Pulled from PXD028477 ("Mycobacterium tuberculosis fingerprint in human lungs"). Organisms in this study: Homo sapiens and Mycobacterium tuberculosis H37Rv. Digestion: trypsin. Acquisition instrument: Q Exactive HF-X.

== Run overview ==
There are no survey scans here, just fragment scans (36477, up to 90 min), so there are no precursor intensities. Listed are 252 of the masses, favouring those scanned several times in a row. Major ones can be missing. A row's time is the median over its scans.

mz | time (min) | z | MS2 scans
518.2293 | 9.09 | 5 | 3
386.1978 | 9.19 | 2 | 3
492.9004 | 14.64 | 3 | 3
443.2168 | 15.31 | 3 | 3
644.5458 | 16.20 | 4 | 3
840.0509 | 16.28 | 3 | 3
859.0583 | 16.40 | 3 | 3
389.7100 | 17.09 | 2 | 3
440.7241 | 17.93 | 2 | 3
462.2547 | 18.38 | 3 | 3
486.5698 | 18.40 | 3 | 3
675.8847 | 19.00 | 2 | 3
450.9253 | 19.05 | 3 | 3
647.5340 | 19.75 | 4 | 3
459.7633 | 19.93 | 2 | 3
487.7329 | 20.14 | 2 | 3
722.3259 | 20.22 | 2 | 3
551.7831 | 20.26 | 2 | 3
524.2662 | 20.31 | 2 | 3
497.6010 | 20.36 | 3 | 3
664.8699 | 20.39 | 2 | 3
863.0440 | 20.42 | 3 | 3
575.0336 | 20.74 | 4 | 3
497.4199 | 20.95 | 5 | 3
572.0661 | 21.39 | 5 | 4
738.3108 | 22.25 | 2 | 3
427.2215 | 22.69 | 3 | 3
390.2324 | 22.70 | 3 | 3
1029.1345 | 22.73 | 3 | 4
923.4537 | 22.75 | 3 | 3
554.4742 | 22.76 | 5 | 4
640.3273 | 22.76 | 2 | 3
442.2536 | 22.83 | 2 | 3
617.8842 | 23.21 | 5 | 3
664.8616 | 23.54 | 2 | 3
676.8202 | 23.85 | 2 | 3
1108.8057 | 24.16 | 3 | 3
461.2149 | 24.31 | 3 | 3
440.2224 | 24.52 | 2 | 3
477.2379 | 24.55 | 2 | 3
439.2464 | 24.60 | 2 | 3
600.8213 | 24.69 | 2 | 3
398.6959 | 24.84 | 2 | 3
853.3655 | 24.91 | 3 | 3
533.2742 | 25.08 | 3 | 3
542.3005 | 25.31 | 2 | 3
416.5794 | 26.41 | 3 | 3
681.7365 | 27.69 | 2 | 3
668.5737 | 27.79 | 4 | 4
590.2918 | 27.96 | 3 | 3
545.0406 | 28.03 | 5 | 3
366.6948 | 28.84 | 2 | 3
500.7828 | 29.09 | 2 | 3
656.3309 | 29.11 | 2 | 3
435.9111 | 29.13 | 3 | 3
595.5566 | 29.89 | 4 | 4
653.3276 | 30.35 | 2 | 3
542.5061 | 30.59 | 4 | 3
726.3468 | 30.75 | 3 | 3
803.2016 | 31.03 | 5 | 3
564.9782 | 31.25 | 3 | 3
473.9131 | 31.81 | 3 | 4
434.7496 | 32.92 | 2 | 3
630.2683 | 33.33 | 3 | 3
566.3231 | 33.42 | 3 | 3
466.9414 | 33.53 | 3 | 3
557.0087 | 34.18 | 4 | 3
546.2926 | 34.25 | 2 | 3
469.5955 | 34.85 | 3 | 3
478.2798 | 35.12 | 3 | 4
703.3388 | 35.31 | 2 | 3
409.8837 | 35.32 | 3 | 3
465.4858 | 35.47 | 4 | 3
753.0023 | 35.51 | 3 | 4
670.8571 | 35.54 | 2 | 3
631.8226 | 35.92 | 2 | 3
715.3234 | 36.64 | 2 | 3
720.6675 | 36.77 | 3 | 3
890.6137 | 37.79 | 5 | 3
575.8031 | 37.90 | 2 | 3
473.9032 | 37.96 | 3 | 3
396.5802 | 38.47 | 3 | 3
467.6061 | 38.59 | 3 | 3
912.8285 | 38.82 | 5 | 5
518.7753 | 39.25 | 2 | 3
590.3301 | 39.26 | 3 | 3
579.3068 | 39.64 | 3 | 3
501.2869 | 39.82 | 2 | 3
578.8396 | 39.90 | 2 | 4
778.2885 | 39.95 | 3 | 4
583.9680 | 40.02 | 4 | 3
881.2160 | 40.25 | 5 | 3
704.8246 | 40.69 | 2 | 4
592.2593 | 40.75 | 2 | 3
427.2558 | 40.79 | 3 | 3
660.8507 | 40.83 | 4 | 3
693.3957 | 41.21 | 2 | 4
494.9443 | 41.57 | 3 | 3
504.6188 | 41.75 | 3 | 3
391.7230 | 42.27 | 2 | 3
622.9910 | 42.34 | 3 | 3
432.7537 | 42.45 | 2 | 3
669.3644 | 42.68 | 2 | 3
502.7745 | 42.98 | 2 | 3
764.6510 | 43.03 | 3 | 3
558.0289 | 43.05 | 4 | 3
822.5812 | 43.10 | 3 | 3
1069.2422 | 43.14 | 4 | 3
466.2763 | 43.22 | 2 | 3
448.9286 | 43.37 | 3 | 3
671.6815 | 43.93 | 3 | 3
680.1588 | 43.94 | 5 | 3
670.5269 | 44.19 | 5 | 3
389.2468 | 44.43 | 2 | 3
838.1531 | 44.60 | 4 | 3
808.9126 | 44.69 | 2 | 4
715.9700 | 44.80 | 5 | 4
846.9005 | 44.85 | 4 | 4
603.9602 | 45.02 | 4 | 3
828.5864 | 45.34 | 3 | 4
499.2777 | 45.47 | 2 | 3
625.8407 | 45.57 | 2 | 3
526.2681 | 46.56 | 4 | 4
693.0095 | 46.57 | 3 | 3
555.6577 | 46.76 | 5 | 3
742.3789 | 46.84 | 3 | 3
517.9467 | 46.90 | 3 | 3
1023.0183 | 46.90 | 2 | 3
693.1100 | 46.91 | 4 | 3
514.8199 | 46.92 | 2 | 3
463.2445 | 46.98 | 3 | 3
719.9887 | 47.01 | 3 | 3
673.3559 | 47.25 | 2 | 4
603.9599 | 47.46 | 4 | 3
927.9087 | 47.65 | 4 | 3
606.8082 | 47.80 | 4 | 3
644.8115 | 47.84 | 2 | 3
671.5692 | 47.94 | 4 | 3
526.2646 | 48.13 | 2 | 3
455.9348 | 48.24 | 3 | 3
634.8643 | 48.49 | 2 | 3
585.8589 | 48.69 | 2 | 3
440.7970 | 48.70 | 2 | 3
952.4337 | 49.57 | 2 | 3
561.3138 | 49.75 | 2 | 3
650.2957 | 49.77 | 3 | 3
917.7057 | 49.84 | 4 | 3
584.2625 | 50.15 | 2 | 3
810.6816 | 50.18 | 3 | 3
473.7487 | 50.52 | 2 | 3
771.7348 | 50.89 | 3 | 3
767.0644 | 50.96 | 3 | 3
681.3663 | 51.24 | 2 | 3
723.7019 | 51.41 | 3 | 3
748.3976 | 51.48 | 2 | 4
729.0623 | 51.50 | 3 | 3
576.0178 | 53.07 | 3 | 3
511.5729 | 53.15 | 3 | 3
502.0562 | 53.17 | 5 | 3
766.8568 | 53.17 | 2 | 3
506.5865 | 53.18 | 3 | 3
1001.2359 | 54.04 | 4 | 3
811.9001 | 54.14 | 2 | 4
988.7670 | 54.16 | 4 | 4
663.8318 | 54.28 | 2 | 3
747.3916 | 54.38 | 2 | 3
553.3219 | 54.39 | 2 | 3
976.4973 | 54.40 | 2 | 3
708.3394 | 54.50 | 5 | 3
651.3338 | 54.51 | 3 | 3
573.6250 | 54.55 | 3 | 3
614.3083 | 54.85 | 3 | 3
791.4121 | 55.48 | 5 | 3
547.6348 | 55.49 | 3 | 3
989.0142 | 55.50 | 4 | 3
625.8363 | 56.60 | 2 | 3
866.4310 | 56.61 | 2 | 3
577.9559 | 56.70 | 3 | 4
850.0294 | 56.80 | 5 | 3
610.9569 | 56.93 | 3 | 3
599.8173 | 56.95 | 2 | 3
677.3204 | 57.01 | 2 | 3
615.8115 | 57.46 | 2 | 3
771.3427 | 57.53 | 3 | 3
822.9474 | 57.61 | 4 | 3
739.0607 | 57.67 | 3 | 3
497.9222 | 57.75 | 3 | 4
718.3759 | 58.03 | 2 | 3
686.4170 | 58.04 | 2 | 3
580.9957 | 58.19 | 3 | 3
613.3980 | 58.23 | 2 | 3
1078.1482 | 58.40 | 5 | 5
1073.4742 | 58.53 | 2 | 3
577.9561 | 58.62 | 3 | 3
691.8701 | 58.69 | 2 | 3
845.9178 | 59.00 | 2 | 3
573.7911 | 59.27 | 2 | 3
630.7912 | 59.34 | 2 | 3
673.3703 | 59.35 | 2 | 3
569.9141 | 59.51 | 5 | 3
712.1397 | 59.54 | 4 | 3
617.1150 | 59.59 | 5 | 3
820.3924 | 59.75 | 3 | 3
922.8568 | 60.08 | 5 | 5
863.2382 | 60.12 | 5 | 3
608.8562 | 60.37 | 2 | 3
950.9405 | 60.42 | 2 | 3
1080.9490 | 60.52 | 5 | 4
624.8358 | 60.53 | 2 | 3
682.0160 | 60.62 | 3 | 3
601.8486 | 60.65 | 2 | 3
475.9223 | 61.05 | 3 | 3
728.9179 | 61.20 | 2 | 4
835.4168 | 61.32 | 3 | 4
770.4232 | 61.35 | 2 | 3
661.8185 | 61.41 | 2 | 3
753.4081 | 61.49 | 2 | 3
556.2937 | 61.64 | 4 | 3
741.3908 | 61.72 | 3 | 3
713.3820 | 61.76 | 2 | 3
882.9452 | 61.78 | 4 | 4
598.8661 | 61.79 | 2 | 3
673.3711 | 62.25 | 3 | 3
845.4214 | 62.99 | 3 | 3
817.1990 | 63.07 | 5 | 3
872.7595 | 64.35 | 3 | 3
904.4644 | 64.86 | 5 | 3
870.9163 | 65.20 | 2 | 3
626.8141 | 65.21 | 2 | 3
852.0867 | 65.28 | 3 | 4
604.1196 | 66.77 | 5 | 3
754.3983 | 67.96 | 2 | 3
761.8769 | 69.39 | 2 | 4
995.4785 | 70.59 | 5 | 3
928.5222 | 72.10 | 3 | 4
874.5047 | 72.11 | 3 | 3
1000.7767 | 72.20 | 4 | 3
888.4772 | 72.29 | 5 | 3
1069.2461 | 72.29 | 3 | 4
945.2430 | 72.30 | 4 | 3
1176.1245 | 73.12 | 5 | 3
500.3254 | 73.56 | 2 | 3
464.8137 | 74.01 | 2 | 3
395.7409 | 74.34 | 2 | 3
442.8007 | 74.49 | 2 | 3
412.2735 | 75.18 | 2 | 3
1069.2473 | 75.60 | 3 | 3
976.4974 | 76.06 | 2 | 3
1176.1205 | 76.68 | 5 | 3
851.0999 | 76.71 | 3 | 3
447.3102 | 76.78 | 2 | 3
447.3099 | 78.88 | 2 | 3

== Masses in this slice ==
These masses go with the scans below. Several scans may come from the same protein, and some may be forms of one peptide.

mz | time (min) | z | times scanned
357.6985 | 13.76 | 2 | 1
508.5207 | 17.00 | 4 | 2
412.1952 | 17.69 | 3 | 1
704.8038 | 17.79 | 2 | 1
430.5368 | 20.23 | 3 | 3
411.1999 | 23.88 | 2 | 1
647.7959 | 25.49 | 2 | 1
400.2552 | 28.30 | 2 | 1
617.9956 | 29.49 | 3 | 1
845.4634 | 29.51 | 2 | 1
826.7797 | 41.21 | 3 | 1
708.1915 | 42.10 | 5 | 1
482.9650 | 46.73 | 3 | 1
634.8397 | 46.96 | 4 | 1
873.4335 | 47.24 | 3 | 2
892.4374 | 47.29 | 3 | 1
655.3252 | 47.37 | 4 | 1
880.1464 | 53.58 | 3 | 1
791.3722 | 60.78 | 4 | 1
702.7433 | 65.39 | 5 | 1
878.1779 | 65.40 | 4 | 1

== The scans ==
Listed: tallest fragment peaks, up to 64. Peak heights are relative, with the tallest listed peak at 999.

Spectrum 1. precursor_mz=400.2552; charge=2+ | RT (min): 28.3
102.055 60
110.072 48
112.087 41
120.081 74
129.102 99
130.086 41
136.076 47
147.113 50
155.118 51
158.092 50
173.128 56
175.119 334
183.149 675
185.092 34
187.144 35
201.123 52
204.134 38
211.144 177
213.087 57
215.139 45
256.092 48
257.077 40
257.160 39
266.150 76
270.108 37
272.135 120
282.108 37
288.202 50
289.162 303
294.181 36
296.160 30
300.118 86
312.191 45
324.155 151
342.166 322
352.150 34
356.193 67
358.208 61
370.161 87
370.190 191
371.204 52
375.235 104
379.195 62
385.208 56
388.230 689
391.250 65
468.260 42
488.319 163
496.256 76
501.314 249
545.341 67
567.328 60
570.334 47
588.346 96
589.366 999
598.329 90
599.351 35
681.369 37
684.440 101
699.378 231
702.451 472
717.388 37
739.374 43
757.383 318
Identified fragments: 175.119 y1 +R; 375.235 y3 +TV; 488.319 y4 +I; 589.366 y5 +T; 702.451 y6 +L; 211.144 b2 +PL; 312.191 b3 +T; 158.092 y1-NH3; 257.160 y2-NH3; 358.208 y3-NH3; 684.440 y6-H2O; 294.181 b3-H2O; 183.149 a2; 391.250 precursor-H2O^2; 173.128 TV-CO internal; 187.144 LT-CO internal; 201.123 TV internal; 215.139 LT internal; 112.087 immonium R-NH3
Match: PLTITVR
How sure: almost certain

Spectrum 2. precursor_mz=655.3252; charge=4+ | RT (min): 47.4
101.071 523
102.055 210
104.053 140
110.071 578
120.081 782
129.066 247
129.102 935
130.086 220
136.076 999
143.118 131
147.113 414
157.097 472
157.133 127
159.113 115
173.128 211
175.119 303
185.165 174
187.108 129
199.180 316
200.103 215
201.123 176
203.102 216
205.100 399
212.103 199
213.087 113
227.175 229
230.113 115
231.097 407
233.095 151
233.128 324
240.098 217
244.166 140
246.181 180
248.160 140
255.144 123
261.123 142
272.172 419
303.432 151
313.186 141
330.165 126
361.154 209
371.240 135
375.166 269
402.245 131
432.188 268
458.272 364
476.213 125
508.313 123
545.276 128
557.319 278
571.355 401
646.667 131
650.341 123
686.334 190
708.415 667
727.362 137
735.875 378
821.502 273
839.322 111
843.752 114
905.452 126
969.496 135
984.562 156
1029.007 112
Identified fragments: 175.119 y1 +R; 272.172 y2 +P; 371.240 y3 +V; 458.272 y4 +S; 571.355 y5 +L; 708.415 y6 +H; 821.502 y7 +L; 984.562 y8 +Y; 650.341 y11^2 +SNN; 735.875 y13^2 +GN; 233.095 b2 +TM; 361.154 b3 +Q; 432.188 b4 +A; 545.276 b5 +L; 255.144 y2-NH3; 402.245 y7-H2O^2; 727.362 y13-NH3^2; 205.100 a2; 159.113 SV-CO internal; 173.128 LS-CO internal; 187.108 SV internal; 200.103 QA internal; 201.123 LS internal; 212.103 TQ-H2O internal; 230.113 TQ internal; 233.128 PY-CO internal; 261.123 PY internal; 313.186 QAL internal; 375.166 PYN internal; 476.213 PYNT internal; 101.071 immonium Q; 104.053 immonium M; 110.071 immonium H; 136.076 immonium Y
Match: TMQALPYNTQGNSNNYLHLSVPR
How sure: almost certain

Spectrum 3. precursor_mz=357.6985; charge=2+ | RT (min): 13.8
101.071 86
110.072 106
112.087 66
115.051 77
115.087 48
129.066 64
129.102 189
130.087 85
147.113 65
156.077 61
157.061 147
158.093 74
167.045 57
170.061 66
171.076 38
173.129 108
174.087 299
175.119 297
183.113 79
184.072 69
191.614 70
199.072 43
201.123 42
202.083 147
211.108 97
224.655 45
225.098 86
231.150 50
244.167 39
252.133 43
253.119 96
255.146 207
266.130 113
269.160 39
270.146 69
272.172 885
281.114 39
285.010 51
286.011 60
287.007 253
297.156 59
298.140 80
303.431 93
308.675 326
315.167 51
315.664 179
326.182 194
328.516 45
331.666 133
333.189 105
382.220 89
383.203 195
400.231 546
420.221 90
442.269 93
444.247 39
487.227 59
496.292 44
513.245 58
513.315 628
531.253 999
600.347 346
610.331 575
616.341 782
Identified fragments: 175.119 y1 +R; 272.172 y2 +P; 400.231 y4 +AG; 513.315 y5 +L; 600.347 y6 +S; 202.083 b2 +NS; 315.167 b3 +L; 158.093 y1-NH3; 255.146 y2-NH3; 382.220 y4-H2O; 383.203 y4-NH3; 496.292 y5-NH3; 184.072 b2-H2O; 297.156 b3-H2O; 298.140 b3-NH3; 174.087 a2; 112.087 immonium R-NH3
Match: NSLAGPR
How sure: more likely than not

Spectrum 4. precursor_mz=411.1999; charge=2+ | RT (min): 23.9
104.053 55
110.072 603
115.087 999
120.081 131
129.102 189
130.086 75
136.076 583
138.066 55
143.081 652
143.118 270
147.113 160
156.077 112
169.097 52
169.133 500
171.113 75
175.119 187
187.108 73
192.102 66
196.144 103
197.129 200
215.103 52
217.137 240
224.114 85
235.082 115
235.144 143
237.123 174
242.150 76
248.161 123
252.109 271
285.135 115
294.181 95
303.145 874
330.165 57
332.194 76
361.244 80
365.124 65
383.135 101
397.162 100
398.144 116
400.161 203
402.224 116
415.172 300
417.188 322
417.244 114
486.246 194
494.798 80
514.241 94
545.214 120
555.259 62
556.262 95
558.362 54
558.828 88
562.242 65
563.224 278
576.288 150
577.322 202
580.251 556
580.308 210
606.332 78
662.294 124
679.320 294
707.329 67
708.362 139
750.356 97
Identified fragments: 303.145 y2 +HF; 417.188 y3 +N; 580.251 y4 +Y; 679.320 y5 +V; 750.356 y6 +A; 143.081 b2 +AA; 242.150 b3 +V; 285.135 y2-H2O; 400.161 y3-NH3; 562.242 y4-H2O; 563.224 y4-NH3; 662.294 y5-NH3; 115.087 a2; 143.118 AV-CO internal; 171.113 AV internal; 224.114 NH-CO internal; 252.109 NH internal; 415.172 YNH internal; 514.241 VYNH internal; 110.072 immonium H; 120.081 immonium F; 136.076 immonium Y
Match: AAVYNHF
How sure: almost certain

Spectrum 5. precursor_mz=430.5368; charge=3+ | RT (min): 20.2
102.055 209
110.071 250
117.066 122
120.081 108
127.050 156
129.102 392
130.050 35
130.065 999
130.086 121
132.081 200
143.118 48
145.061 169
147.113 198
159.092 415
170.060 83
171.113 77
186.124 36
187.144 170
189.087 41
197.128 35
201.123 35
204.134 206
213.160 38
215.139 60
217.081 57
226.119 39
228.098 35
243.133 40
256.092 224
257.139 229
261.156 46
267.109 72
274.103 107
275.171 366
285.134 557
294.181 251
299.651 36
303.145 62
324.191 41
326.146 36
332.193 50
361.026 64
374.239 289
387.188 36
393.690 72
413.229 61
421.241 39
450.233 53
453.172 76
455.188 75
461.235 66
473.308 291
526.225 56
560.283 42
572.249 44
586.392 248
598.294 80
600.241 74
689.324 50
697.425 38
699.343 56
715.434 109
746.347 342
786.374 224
Identified fragments: 147.113 y1 +K; 261.156 y2 +N; 332.193 y3 +A; 461.235 y4 +E; 598.294 y5 +H; 299.651 y5^2; 699.343 y6 +T; 786.374 y7 +S; 393.690 y7^2; 450.233 y8^2 +I; 572.249 b10^2; 129.102 y1-H2O; 130.086 y1-NH3; 102.055 immonium E; 110.071 immonium H; 159.092 immonium W
Match: WCTISTHEANK
How sure: almost certain

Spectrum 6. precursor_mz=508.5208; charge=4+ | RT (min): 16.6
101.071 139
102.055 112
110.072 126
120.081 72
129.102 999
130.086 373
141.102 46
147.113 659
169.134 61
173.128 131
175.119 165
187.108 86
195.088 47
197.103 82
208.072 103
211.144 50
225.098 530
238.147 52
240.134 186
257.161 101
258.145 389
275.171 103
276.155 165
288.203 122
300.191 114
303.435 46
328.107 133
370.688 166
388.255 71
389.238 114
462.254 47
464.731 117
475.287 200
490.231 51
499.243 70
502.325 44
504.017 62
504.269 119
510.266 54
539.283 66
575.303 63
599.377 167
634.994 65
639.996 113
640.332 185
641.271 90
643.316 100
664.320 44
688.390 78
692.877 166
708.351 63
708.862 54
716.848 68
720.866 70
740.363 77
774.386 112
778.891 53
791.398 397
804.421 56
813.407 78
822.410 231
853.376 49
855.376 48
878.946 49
Identified fragments: 147.113 y1 +K; 275.171 y2 +Q; 388.255 y3 +I; 475.287 y4 +S; 238.147 y4^2; 778.891 b13^2; 822.410 b14^2 +S; 129.102 y1-H2O; 130.086 y1-NH3; 257.161 y2-H2O; 258.145 y2-NH3; 813.407 b14-H2O^2; 225.098 a2; 504.017 precursor-H2O^4; 504.269 precursor-NH3^4; 101.071 immonium Q; 110.072 immonium H; 120.081 immonium F
Match: DHLM[Oxidation]WVLLQFISGSIQK
How sure: less likely
Close rivals: KLC[Carbamidomethyl]LQ[Ammonia-loss]SSGSVSSEPLSLQK - less likely; KFKDNTEPGHFQTLLQK - less likely

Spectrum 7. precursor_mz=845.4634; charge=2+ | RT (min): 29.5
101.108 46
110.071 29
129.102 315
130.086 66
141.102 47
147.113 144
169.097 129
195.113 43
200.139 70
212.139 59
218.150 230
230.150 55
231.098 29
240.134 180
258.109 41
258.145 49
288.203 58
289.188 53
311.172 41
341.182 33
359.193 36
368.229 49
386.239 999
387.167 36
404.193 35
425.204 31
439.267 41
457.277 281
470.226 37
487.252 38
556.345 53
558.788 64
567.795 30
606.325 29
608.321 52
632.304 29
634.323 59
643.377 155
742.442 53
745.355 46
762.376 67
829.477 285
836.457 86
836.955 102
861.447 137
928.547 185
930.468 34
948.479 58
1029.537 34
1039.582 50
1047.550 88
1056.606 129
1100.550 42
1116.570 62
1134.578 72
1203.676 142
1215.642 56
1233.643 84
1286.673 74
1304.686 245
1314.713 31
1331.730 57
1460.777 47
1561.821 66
Identified fragments: 147.113 y1 +K; 218.150 y2 +A; 289.188 y3 +A; 386.239 y4 +P; 457.277 y5 +A; 556.345 y6 +V; 643.377 y7 +S; 742.442 y8 +V; 829.477 y9 +S; 928.547 y10 +V; 1056.606 y11 +Q; 1203.676 y12 +F; 1331.730 y13 +Q; 1460.777 y14 +E; 1561.821 y15 +T; 230.150 b2 +KT; 359.193 b3 +E; 487.252 b4 +Q; 634.323 b5 +F; 762.376 b6 +Q; 861.447 b7 +V; 948.479 b8 +S; 1047.550 b9 +V; 1134.578 b10 +S; 567.795 b10^2; 1233.643 b11 +V; 1304.686 b12 +A; 129.102 y1-H2O; 130.086 y1-NH3; 200.139 y2-H2O; 368.229 y4-H2O; 1039.582 y11-NH3; 1314.713 y13-NH3; 212.139 b2-H2O; 341.182 b3-H2O; 470.226 b4-NH3; 745.355 b6-NH3; 930.468 b8-H2O; 1029.537 b9-H2O; 1116.570 b10-H2O; 558.788 b10-H2O^2; 1215.642 b11-H2O; 608.321 b11-H2O^2; 1286.673 b12-H2O; 101.108 a1; 606.325 a5; 836.457 precursor-H2O^2; 836.955 precursor-NH3^2; 141.102 AP-CO internal; 169.097 AP internal; 231.098 TE internal; 240.134 APA internal; 258.109 EQ internal; 258.145 SVA internal; 311.172 APAA internal; 404.193 QFQ internal
Match: KTEQFQVSVSVAPAAK
How sure: almost certain

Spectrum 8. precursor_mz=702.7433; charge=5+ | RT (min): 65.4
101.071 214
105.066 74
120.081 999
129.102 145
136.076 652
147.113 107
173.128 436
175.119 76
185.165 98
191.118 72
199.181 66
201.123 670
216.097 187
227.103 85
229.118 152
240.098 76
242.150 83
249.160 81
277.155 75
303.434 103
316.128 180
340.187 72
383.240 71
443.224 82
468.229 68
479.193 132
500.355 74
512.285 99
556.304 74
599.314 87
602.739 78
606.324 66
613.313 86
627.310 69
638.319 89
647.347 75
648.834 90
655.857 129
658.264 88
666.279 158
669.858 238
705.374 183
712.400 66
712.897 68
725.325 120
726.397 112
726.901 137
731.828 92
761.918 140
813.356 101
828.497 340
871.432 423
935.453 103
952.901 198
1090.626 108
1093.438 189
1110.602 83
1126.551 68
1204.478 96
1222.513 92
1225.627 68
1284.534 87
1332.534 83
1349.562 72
Identified fragments: 147.113 y1 +K; 383.240 y3 +HV; 512.285 y4 +E; 627.310 y5 +D; 871.432 y7 +PF; 1093.438 y8 +C[Cysteinyl]; 1349.562 y10 +QQ; 731.828 y11^2 +L; 813.356 y12^2 +Y; 229.118 b2 +DL; 1126.551 b10; 1225.627 b11 +V; 613.313 b11^2; 669.858 b12^2 +L; 726.397 b13^2 +I; 761.918 b14^2 +A; 129.102 y1-H2O; 1204.478 y9-NH3; 602.739 y9-NH3^2; 1332.534 y10-NH3; 666.279 y10-H2O^2; 201.123 a2; 216.097 SQ internal; 242.150 LQ internal; 249.160 YL-CO internal; 277.155 YL internal; 725.325 PFDEHV internal; 101.071 immonium Q; 120.081 immonium F; 136.076 immonium Y; 726.901 b13^2 13C
Match: DLGEEHFKGLVLIAFSQYLQQC[Cysteinyl]PFDEHVK
How sure: highly likely

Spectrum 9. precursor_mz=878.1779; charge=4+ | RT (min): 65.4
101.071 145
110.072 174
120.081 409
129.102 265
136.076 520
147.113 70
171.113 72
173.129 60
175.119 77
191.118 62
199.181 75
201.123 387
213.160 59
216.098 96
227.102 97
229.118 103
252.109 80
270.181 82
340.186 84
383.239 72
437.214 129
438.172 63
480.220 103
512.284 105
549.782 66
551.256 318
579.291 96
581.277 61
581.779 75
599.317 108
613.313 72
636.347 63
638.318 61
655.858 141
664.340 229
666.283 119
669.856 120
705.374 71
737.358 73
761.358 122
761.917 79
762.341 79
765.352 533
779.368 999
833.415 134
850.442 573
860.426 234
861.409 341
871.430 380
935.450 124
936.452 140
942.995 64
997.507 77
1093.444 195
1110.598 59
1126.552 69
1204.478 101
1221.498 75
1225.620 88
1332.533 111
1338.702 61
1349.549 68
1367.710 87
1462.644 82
Same neutral mass as scan 8, at another charge and at about the same time. Shared peaks include scan 8's b12^2, b14^2, y1, y3, y4, y7, y8 and y10.
Identified fragments: 147.113 y1 +K; 383.239 y3 +HV; 512.284 y4 +E; 871.430 y7 +PFD; 1093.444 y8 +C[Cysteinyl]; 1221.498 y9 +Q; 1349.549 y10 +Q; 1462.644 y11 +L; 229.118 b2 +DL; 1126.552 b10; 1225.620 b11 +V; 613.313 b11^2; 1338.702 b12 +L; 669.856 b12^2; 761.917 b14^2 +IA; 942.995 b17^2 +FSQ; 129.102 y1-H2O; 1204.478 y9-NH3; 1332.533 y10-NH3; 666.283 y10-H2O^2; 201.123 a2; 270.181 GLV internal; 101.071 immonium Q; 110.072 immonium H; 120.081 immonium F; 136.076 immonium Y
Match: DLGEEHFKGLVLIAFSQYLQQC[Cysteinyl]PFDEHVK
How sure: highly likely

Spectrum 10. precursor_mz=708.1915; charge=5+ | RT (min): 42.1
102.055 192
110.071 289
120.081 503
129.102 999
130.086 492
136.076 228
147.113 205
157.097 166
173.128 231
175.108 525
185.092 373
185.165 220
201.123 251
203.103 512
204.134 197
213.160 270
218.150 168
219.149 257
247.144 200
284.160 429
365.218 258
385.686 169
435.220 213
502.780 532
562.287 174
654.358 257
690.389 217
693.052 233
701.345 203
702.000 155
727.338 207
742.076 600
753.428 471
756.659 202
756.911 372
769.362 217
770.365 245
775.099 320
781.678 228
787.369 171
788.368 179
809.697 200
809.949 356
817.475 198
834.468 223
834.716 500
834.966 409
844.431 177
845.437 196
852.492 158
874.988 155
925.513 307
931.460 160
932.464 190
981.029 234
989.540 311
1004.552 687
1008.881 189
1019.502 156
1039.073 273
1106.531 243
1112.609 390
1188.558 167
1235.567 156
Identified fragments: 1004.552 y8; 502.780 y8^2; 753.428 y12^2; 817.475 y13^2 +K; 874.988 y14^2 +D; 925.513 y15^2 +T; 989.540 y16^2 +Q; 1039.073 y17^2 +V; 693.052 y17^3; 1112.609 y18^2 +F; 742.076 y18^3; 775.099 y19^3 +V; 203.103 b2 +TT; 981.029 y16-NH3^2; 185.092 b2-H2O; 284.160 b3-H2O; 175.108 a2; 102.055 immonium E; 120.081 immonium F; 136.076 immonium Y
Match: TTVLVKNEESLVFVQTDKPIYKPEQTVKFR
How sure: highly likely

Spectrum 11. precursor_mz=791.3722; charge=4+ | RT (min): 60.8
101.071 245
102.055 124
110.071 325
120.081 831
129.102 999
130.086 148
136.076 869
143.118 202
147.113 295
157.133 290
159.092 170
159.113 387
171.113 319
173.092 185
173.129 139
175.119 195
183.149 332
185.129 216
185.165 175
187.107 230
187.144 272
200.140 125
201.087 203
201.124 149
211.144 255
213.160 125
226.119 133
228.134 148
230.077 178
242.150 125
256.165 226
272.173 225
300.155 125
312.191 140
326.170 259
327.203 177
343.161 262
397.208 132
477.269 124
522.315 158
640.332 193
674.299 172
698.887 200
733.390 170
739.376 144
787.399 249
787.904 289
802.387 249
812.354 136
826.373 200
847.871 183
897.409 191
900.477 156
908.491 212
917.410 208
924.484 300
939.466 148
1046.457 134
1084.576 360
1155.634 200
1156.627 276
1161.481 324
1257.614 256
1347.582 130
Identified fragments: 147.113 y1 +K; 477.269 y5; 640.332 b6; 787.399 b7 +F; 900.477 b8 +L; 1257.614 b11 +QDN; 129.102 y1-H2O; 130.086 y1-NH3; 200.140 y2-H2O; 201.124 y2-NH3; 187.107 y4-NH3^2; 226.119 b2-H2O; 101.071 immonium Q; 102.055 immonium E; 120.081 immonium F
Match: KDPEGLFLQDNIVAEFSVDETGQMSATAK with a sodium ion in place of a proton (+21.982 Da) (unlocalised)
How sure: about even
Protein: Retinol-binding protein 4 (RBP4, P02753), if the peptide is right

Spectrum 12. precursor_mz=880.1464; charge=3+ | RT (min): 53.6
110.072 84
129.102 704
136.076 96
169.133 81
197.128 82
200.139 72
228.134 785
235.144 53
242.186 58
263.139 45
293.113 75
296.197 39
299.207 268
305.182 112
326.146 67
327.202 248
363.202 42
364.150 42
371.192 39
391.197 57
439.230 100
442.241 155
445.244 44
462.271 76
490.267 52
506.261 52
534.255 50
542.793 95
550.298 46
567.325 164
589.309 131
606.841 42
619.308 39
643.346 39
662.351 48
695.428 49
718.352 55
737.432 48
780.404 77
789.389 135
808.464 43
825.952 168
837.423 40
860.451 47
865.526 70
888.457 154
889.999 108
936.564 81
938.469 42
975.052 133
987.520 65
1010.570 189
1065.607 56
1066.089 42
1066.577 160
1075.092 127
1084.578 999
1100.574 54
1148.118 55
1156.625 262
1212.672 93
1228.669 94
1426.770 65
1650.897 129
Identified fragments: 305.182 y3 +GTK; 442.241 y4 +H; 589.309 y5 +F; 718.352 y6 +E; 789.389 y7 +A; 888.457 y8 +V; 987.520 y9 +V; 1084.578 y10 +P; 542.793 y10^2; 1212.672 y11 +K; 606.841 y11^2; 1650.897 y15; 825.952 y15^2; 889.999 y16^2 +K; 975.052 y18^2 +GL; 1010.570 y19^2 +A; 1075.092 y20^2 +E; 1156.625 y21^2 +Y; 228.134 b3 +GGL; 327.202 b4 +V; 490.267 b5 +Y; 619.308 b6 +E; 860.451 b9 +AGL; 1426.770 b14; 129.102 y1-H2O; 1066.577 y10-H2O; 1066.089 y20-H2O^2; 1148.118 y21-NH3^2; 200.139 a3; 299.207 a4; 462.271 a5; 169.133 PV-CO internal; 197.128 PV internal; 235.144 VY-CO internal; 242.186 LK internal; 263.139 VY internal; 293.113 YE internal; 296.197 PVV internal; 326.146 PNN internal; 364.150 YEA internal; 371.192 EAGL internal; 439.230 PNNL internal; 567.325 PNNLK internal; 643.346 PVVAEF internal; 110.072 immonium H; 136.076 immonium Y
Match: GGLVYEAGLKPNNLKPVVAEFHGTK
How sure: almost certain

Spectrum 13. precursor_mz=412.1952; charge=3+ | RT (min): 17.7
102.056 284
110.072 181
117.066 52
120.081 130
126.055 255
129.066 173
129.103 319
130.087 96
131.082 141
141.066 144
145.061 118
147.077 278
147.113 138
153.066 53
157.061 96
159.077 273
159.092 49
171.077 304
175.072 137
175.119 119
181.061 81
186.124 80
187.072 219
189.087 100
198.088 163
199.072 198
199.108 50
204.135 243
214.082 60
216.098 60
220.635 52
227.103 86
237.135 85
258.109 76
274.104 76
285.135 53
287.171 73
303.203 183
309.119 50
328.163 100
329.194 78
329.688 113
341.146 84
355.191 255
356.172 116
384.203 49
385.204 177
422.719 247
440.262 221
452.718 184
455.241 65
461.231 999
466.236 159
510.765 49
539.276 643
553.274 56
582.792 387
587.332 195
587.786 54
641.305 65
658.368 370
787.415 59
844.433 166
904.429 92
Identified fragments: 147.113 y1 +K; 204.135 y2 +G; 303.203 y3 +V; 440.262 y4 +H; 220.635 y4^2; 587.332 y5 +F; 658.368 y6 +A; 329.688 y6^2; 787.415 y7 +E; 844.433 y8 +G; 422.719 y8^2; 466.236 y9^2 +S; 553.274 y11^2 +SS; 129.103 y1-H2O; 130.087 y1-NH3; 186.124 y2-H2O; 385.204 y7-H2O^2; 199.072 b2-H2O; 102.056 a1; 189.087 a2; 258.109 GEA internal; 274.104 SGE internal; 356.172 AFH internal; 384.203 FHV internal; 455.241 AFHV internal; 110.072 immonium H; 120.081 immonium F
Match: ESSSGEAFHVGK
How sure: almost certain

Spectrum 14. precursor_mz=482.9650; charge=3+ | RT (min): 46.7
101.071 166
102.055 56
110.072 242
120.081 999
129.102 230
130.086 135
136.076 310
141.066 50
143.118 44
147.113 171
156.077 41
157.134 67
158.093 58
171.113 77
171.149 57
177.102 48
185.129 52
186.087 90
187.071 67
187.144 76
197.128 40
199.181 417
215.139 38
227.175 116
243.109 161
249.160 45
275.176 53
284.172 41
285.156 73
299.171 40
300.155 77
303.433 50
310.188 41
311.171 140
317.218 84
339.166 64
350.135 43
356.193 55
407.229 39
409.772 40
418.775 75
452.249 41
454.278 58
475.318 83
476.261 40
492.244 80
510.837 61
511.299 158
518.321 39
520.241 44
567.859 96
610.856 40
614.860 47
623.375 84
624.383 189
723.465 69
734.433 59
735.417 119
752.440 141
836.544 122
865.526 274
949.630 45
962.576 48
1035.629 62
Identified fragments: 147.113 y1 +K; 317.218 y3 +GL; 454.278 y4 +H; 511.299 y5 +G; 624.383 y6 +L; 752.440 y7 +Q; 865.526 y8 +L; 1035.629 y10 +GL; 518.321 y10^2; 610.856 y12^2 +AN; 227.175 b2 +IL; 129.102 y1-H2O; 130.086 y1-NH3; 735.417 y7-NH3; 452.249 b5-NH3; 199.181 a2; 243.109 ANG internal; 285.156 NGL internal; 299.171 LAN internal; 356.193 LANG internal; 101.071 immonium Q; 110.072 immonium H
Match: ILANGLLQLGHGLK
How sure: almost certain

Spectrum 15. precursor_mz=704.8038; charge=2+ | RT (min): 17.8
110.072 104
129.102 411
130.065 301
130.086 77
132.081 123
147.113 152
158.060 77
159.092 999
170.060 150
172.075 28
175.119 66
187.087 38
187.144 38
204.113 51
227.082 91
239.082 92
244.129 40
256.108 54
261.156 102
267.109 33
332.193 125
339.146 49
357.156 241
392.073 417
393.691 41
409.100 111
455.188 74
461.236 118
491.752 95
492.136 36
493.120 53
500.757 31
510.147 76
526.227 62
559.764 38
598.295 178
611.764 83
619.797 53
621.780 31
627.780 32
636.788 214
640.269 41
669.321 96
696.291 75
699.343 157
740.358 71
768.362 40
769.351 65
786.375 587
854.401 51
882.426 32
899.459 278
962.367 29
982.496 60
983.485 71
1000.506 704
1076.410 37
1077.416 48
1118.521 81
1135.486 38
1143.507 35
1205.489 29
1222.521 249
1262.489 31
Relative to scan 5, this peptide measures about 119.00 Da heavier. Shared peaks include that scan's y1, y2, y3, y4, y5, y6, y7 and y7^2.
Identified fragments: 147.113 y1 +K; 261.156 y2 +N; 332.193 y3 +A; 461.236 y4 +E; 598.295 y5 +H; 699.343 y6 +T; 786.375 y7 +S; 393.691 y7^2; 899.459 y8 +I; 1000.506 y9 +T; 500.757 y9^2; 1222.521 y10 +C[Cysteinyl]; 611.764 y10^2; 409.100 b2 +WC[Cysteinyl]; 510.147 b3 +T; 1077.416 b8; 1262.489 b10 +AN; 129.102 y1-H2O; 130.086 y1-NH3; 244.129 y2-NH3; 768.362 y7-H2O; 769.351 y7-NH3; 882.426 y8-NH3; 982.496 y9-H2O; 983.485 y9-NH3; 491.752 y9-H2O^2; 1205.489 y10-NH3; 492.136 b3-H2O; 696.291 precursor-NH3^2; 267.109 HE internal; 455.188 STHE internal; 110.072 immonium H; 159.092 immonium W
Match: WC[Cysteinyl]TISTHEANK
How sure: highly likely

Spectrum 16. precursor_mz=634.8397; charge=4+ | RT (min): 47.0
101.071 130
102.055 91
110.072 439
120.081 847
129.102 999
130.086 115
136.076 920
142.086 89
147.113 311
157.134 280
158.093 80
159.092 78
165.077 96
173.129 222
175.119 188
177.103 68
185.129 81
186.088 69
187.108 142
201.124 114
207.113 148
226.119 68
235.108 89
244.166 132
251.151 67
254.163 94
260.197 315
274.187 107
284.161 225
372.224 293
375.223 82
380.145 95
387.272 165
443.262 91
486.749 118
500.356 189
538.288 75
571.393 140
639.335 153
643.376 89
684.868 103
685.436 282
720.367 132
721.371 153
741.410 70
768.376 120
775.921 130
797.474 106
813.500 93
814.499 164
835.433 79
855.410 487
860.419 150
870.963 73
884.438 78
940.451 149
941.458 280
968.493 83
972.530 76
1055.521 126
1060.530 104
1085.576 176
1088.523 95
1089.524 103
Identified fragments: 147.113 y1 +K; 260.197 y2 +L; 375.223 y3 +D; 538.288 y4 +Y; 639.335 y5 +T; 768.376 y6 +E; 855.410 y7 +S; 968.493 y8 +I; 1055.521 y9 +S; 835.433 b8; 486.749 b9^2 +H; 1085.576 b10 +L; 684.868 b12^2 +PK[Carboxymethyl]; 741.410 b13^2 +L; 721.371 b19^3; 129.102 y1-H2O; 130.086 y1-NH3; 775.921 b14-H2O^2; 380.145 TYD internal; 102.055 immonium E; 110.072 immonium H; 136.076 immonium Y
Match: KYASSANLHLPK[Carboxymethyl]LSISETYDLK
How sure: more likely than not

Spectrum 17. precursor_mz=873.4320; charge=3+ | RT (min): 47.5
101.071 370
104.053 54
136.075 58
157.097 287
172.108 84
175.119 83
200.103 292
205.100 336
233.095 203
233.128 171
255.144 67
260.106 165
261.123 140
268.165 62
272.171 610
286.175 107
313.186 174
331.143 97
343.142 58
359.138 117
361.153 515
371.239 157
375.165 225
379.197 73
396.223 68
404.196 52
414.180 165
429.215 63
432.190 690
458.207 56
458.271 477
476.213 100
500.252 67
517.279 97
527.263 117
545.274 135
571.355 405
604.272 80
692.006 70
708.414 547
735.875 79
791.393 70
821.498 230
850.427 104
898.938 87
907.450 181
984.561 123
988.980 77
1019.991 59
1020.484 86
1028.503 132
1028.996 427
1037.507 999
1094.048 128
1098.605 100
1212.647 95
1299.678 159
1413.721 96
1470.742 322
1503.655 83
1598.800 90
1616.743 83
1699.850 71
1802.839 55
Same neutral mass as scan 2, at another charge and at about the same time. Recurring here: that scan's y2, y3, y4, y5, y6, y7, y8 and y13^2.
Identified fragments: 175.119 y1 +R; 272.171 y2 +P; 371.239 y3 +V; 458.271 y4 +S; 571.355 y5 +L; 708.414 y6 +H; 821.498 y7 +L; 984.561 y8 +Y; 1098.605 y9 +N; 1212.647 y10 +N; 1299.678 y11 +S; 1413.721 y12 +N; 1470.742 y13 +G; 735.875 y13^2; 1598.800 y14 +Q; 1699.850 y15 +T; 850.427 y15^2; 907.450 y16^2 +N; 988.980 y17^2 +Y; 1037.507 y18^2 +P; 1094.048 y19^2 +L; 233.095 b2 +TM; 361.153 b3 +Q; 432.190 b4 +A; 545.274 b5 +L; 1020.484 b9; 255.144 y2-NH3; 791.393 y14-NH3^2; 898.938 y16-NH3^2; 1028.503 y18-H2O^2; 1028.996 y18-NH3^2; 343.142 b3-H2O; 414.180 b4-H2O; 527.263 b5-H2O; 1503.655 b14-NH3; 205.100 a2; 404.196 a4; 517.279 a5; 172.108 QA-CO internal; 200.103 QA internal; 233.128 PY-CO internal; 260.106 MQ internal; 261.123 PY internal; 313.186 QAL internal; 331.143 MQA internal; 375.165 PYN internal; 476.213 PYNT internal; 604.272 PYNTQ internal; 101.071 immonium Q; 104.053 immonium M; 136.075 immonium Y
Match: TMQALPYNTQGNSNNYLHLSVPR
How sure: almost certain

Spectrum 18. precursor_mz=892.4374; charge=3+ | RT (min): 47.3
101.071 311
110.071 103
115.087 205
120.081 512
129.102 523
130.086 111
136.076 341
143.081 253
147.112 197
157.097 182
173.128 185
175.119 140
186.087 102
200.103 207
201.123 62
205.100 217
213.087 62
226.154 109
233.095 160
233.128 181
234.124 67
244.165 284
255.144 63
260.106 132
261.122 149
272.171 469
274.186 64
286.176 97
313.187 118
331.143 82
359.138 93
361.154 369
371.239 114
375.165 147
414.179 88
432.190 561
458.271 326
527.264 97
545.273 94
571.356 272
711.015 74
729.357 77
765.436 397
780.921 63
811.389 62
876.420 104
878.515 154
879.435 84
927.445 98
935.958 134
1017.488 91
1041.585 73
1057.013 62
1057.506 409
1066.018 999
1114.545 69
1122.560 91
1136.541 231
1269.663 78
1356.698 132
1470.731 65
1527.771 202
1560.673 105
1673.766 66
Against scan 17, this peptide measures about 57.02 Da heavier. Shared peaks include that scan's b3, b4, b5, y1, y2, y3, y4 and y5. Shifted by that mass: that scan's y6 to 765.436, y7 to 878.515, y8 to 1041.585, y10 to 1269.663, y11 to 1356.698.
Identified fragments: 175.119 y1 +R; 272.171 y2 +P; 371.239 y3 +V; 458.271 y4 +S; 571.356 y5 +L; 765.436 y6 +H[Carbamidomethyl]; 878.515 y7 +L; 1041.585 y8 +Y; 1269.663 y10 +NN; 1356.698 y11 +S; 1470.731 y12 +N; 1527.771 y13 +G; 935.958 y16^2 +NTQ; 1017.488 y17^2 +Y; 1066.018 y18^2 +P; 1122.560 y19^2 +L; 233.095 b2 +TM; 361.154 b3 +Q; 432.190 b4 +A; 545.273 b5 +L; 255.144 y2-NH3; 927.445 y16-NH3^2; 1057.013 y18-H2O^2; 1057.506 y18-NH3^2; 414.179 b4-H2O; 527.264 b5-H2O; 205.100 a2; 173.128 LS-CO internal; 186.087 QG internal; 200.103 QA internal; 201.123 LS internal; 233.128 PY-CO internal; 260.106 MQ internal; 261.122 PY internal; 313.187 QAL internal; 331.143 MQA internal; 375.165 PYN internal; 101.071 immonium Q; 110.071 immonium H; 136.076 immonium Y
Match: TMQALPYNTQGNSNNYLH[Carbamidomethyl]LSVPR
How sure: highly likely

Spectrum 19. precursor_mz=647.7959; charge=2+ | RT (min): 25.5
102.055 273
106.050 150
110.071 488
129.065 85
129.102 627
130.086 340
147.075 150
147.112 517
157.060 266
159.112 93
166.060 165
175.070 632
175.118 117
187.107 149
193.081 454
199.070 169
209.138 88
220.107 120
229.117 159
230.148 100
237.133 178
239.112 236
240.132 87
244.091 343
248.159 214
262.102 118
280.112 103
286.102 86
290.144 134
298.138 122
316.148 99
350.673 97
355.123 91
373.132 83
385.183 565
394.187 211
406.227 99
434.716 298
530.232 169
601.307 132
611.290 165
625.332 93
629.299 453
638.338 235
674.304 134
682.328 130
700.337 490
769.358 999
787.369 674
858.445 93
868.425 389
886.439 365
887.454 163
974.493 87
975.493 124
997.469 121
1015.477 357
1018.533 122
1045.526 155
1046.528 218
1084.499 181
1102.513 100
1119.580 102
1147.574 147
Identified fragments: 106.050 y1 +S; 193.081 y2 +S; 280.112 y3 +S; 239.112 b2 +HT; 530.232 b5 +FSG; 629.299 b6 +V; 700.337 b7 +A; 350.673 b7^2; 787.369 b8 +S; 394.187 b8^2; 886.439 b9 +V; 1015.477 b10 +E; 1102.513 b11 +S; 175.070 y2-H2O; 262.102 y3-H2O; 611.290 b6-H2O; 682.328 b7-H2O; 769.358 b8-H2O; 385.183 b8-H2O^2; 868.425 b9-H2O; 434.716 b9-H2O^2; 997.469 b10-H2O; 1084.499 b11-H2O; 601.307 a6; 858.445 a9; 159.112 SV-CO internal; 187.107 SV internal; 229.117 VE internal; 298.138 SVE-H2O internal; 316.148 SVE internal; 102.055 immonium E; 110.071 immonium H
Match: HTFSGVASVESSS
How sure: almost certain

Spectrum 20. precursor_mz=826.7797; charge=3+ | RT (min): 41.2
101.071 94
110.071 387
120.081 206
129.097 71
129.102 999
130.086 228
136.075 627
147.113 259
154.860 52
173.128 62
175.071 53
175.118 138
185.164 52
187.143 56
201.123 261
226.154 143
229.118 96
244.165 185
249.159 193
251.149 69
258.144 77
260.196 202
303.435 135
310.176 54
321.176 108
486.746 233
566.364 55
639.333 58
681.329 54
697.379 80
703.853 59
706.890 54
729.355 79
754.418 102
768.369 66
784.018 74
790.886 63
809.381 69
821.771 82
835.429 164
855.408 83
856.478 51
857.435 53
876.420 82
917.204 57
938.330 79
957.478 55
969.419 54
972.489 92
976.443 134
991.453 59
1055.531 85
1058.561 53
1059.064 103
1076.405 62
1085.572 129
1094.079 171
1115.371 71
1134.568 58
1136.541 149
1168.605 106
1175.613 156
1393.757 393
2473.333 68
Identified fragments: 147.113 y1 +K; 260.196 y2 +L; 639.333 y5 +TYD; 768.369 y6 +E; 855.408 y7 +S; 1055.531 y9 +SI; 1168.605 y10 +L; 1393.757 y12 +PK; 697.379 y12^2; 1058.561 y19^2; 1094.079 y20^2 +A; 1175.613 y21^2 +Y; 835.429 b8; 972.489 b9 +H; 486.746 b9^2; 1085.572 b10 +L; 129.102 y1-H2O; 130.086 y1-NH3; 173.128 LS-CO internal; 175.071 SS internal; 201.123 LS internal; 226.154 PK internal; 229.118 DL internal; 251.149 LH internal; 110.071 immonium H; 136.075 immonium Y; 1059.064 y19^2 13C
Match: KYASSANLHLPKLSISETYDLK
How sure: almost certain

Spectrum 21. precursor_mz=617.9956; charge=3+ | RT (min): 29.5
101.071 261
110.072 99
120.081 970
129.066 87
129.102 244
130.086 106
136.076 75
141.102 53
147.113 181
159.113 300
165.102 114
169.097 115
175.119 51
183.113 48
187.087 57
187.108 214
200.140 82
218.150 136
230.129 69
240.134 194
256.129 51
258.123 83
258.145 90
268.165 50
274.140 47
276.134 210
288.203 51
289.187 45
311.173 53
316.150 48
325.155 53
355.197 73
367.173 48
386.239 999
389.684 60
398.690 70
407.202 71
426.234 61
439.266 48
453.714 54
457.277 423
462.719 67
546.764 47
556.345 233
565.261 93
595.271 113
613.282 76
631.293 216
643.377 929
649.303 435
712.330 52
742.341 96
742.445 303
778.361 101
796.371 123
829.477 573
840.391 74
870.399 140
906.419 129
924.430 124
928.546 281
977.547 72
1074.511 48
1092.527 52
Compared with scan 7, this peptide measures about 162.05 Da heavier. The peaks in common include that scan's y3, y4, y5, y6, y7, y8, y9 and y10. Shifted by that mass: that scan's b4 to 649.303, b5 to 796.371, b6 to 924.430.
Identified fragments: 147.113 y1 +K; 218.150 y2 +A; 289.187 y3 +A; 386.239 y4 +P; 457.277 y5 +A; 556.345 y6 +V; 643.377 y7 +S; 742.445 y8 +V; 829.477 y9 +S; 928.546 y10 +V; 649.303 b4; 325.155 b4^2; 796.371 b5 +F; 398.690 b5^2; 924.430 b6 +Q; 462.719 b6^2; 129.102 y1-H2O; 130.086 y1-NH3; 200.140 y2-H2O; 631.293 b4-H2O; 316.150 b4-H2O^2; 778.361 b5-H2O; 389.684 b5-H2O^2; 906.419 b6-H2O; 453.714 b6-H2O^2; 1092.527 b8-H2O; 546.764 b8-H2O^2; 141.102 AP-CO internal; 159.113 VS-CO internal; 169.097 AP internal; 187.108 VS internal; 240.134 APA internal; 256.129 SVS-H2O internal; 258.145 SVA internal; 268.165 VAP internal; 274.140 SVS internal; 276.134 QF internal; 311.173 APAA internal; 355.197 SVAP internal; 101.071 immonium Q; 120.081 immonium F
Match: K[Hex]TEQFQVSVSVAPAAK
How sure: more likely than not

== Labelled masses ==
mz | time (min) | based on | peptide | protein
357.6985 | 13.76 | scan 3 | NSLAGPR (uncertain) | -
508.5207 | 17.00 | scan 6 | DHLM[Oxidation]WVLLQFISGSIQK (only a guess) | -
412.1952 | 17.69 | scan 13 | ESSSGEAFHVGK | -
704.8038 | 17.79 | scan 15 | WC[Cysteinyl]TISTHEANK | -
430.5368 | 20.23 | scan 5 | WCTISTHEANK | -
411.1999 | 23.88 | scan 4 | AAVYNHF | -
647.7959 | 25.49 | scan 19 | HTFSGVASVESSS | -
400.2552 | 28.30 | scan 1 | PLTITVR | -
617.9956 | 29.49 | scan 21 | K[Hex]TEQFQVSVSVAPAAK (uncertain) | -
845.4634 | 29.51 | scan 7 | KTEQFQVSVSVAPAAK | -
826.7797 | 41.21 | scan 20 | KYASSANLHLPKLSISETYDLK | -
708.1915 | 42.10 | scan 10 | TTVLVKNEESLVFVQTDKPIYKPEQTVKFR | -
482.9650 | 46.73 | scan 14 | ILANGLLQLGHGLK | -
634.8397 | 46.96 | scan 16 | KYASSANLHLPK[Carboxymethyl]LSISETYDLK (uncertain) | -
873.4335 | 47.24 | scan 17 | TMQALPYNTQGNSNNYLHLSVPR | -
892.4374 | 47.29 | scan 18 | TMQALPYNTQGNSNNYLH[Carbamidomethyl]LSVPR | -
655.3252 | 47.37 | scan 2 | TMQALPYNTQGNSNNYLHLSVPR | -
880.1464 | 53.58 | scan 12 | GGLVYEAGLKPNNLKPVVAEFHGTK | -
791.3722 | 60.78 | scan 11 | KDPEGLFLQDNIVAEFSVDETGQMSATAK + a sodium ion in place of a proton (+21.982 Da) (site open) (only a guess) | RBP4, if the peptide is right
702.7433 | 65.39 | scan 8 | DLGEEHFKGLVLIAFSQYLQQC[Cysteinyl]PFDEHVK | -
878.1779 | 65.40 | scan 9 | DLGEEHFKGLVLIAFSQYLQQC[Cysteinyl]PFDEHVK | -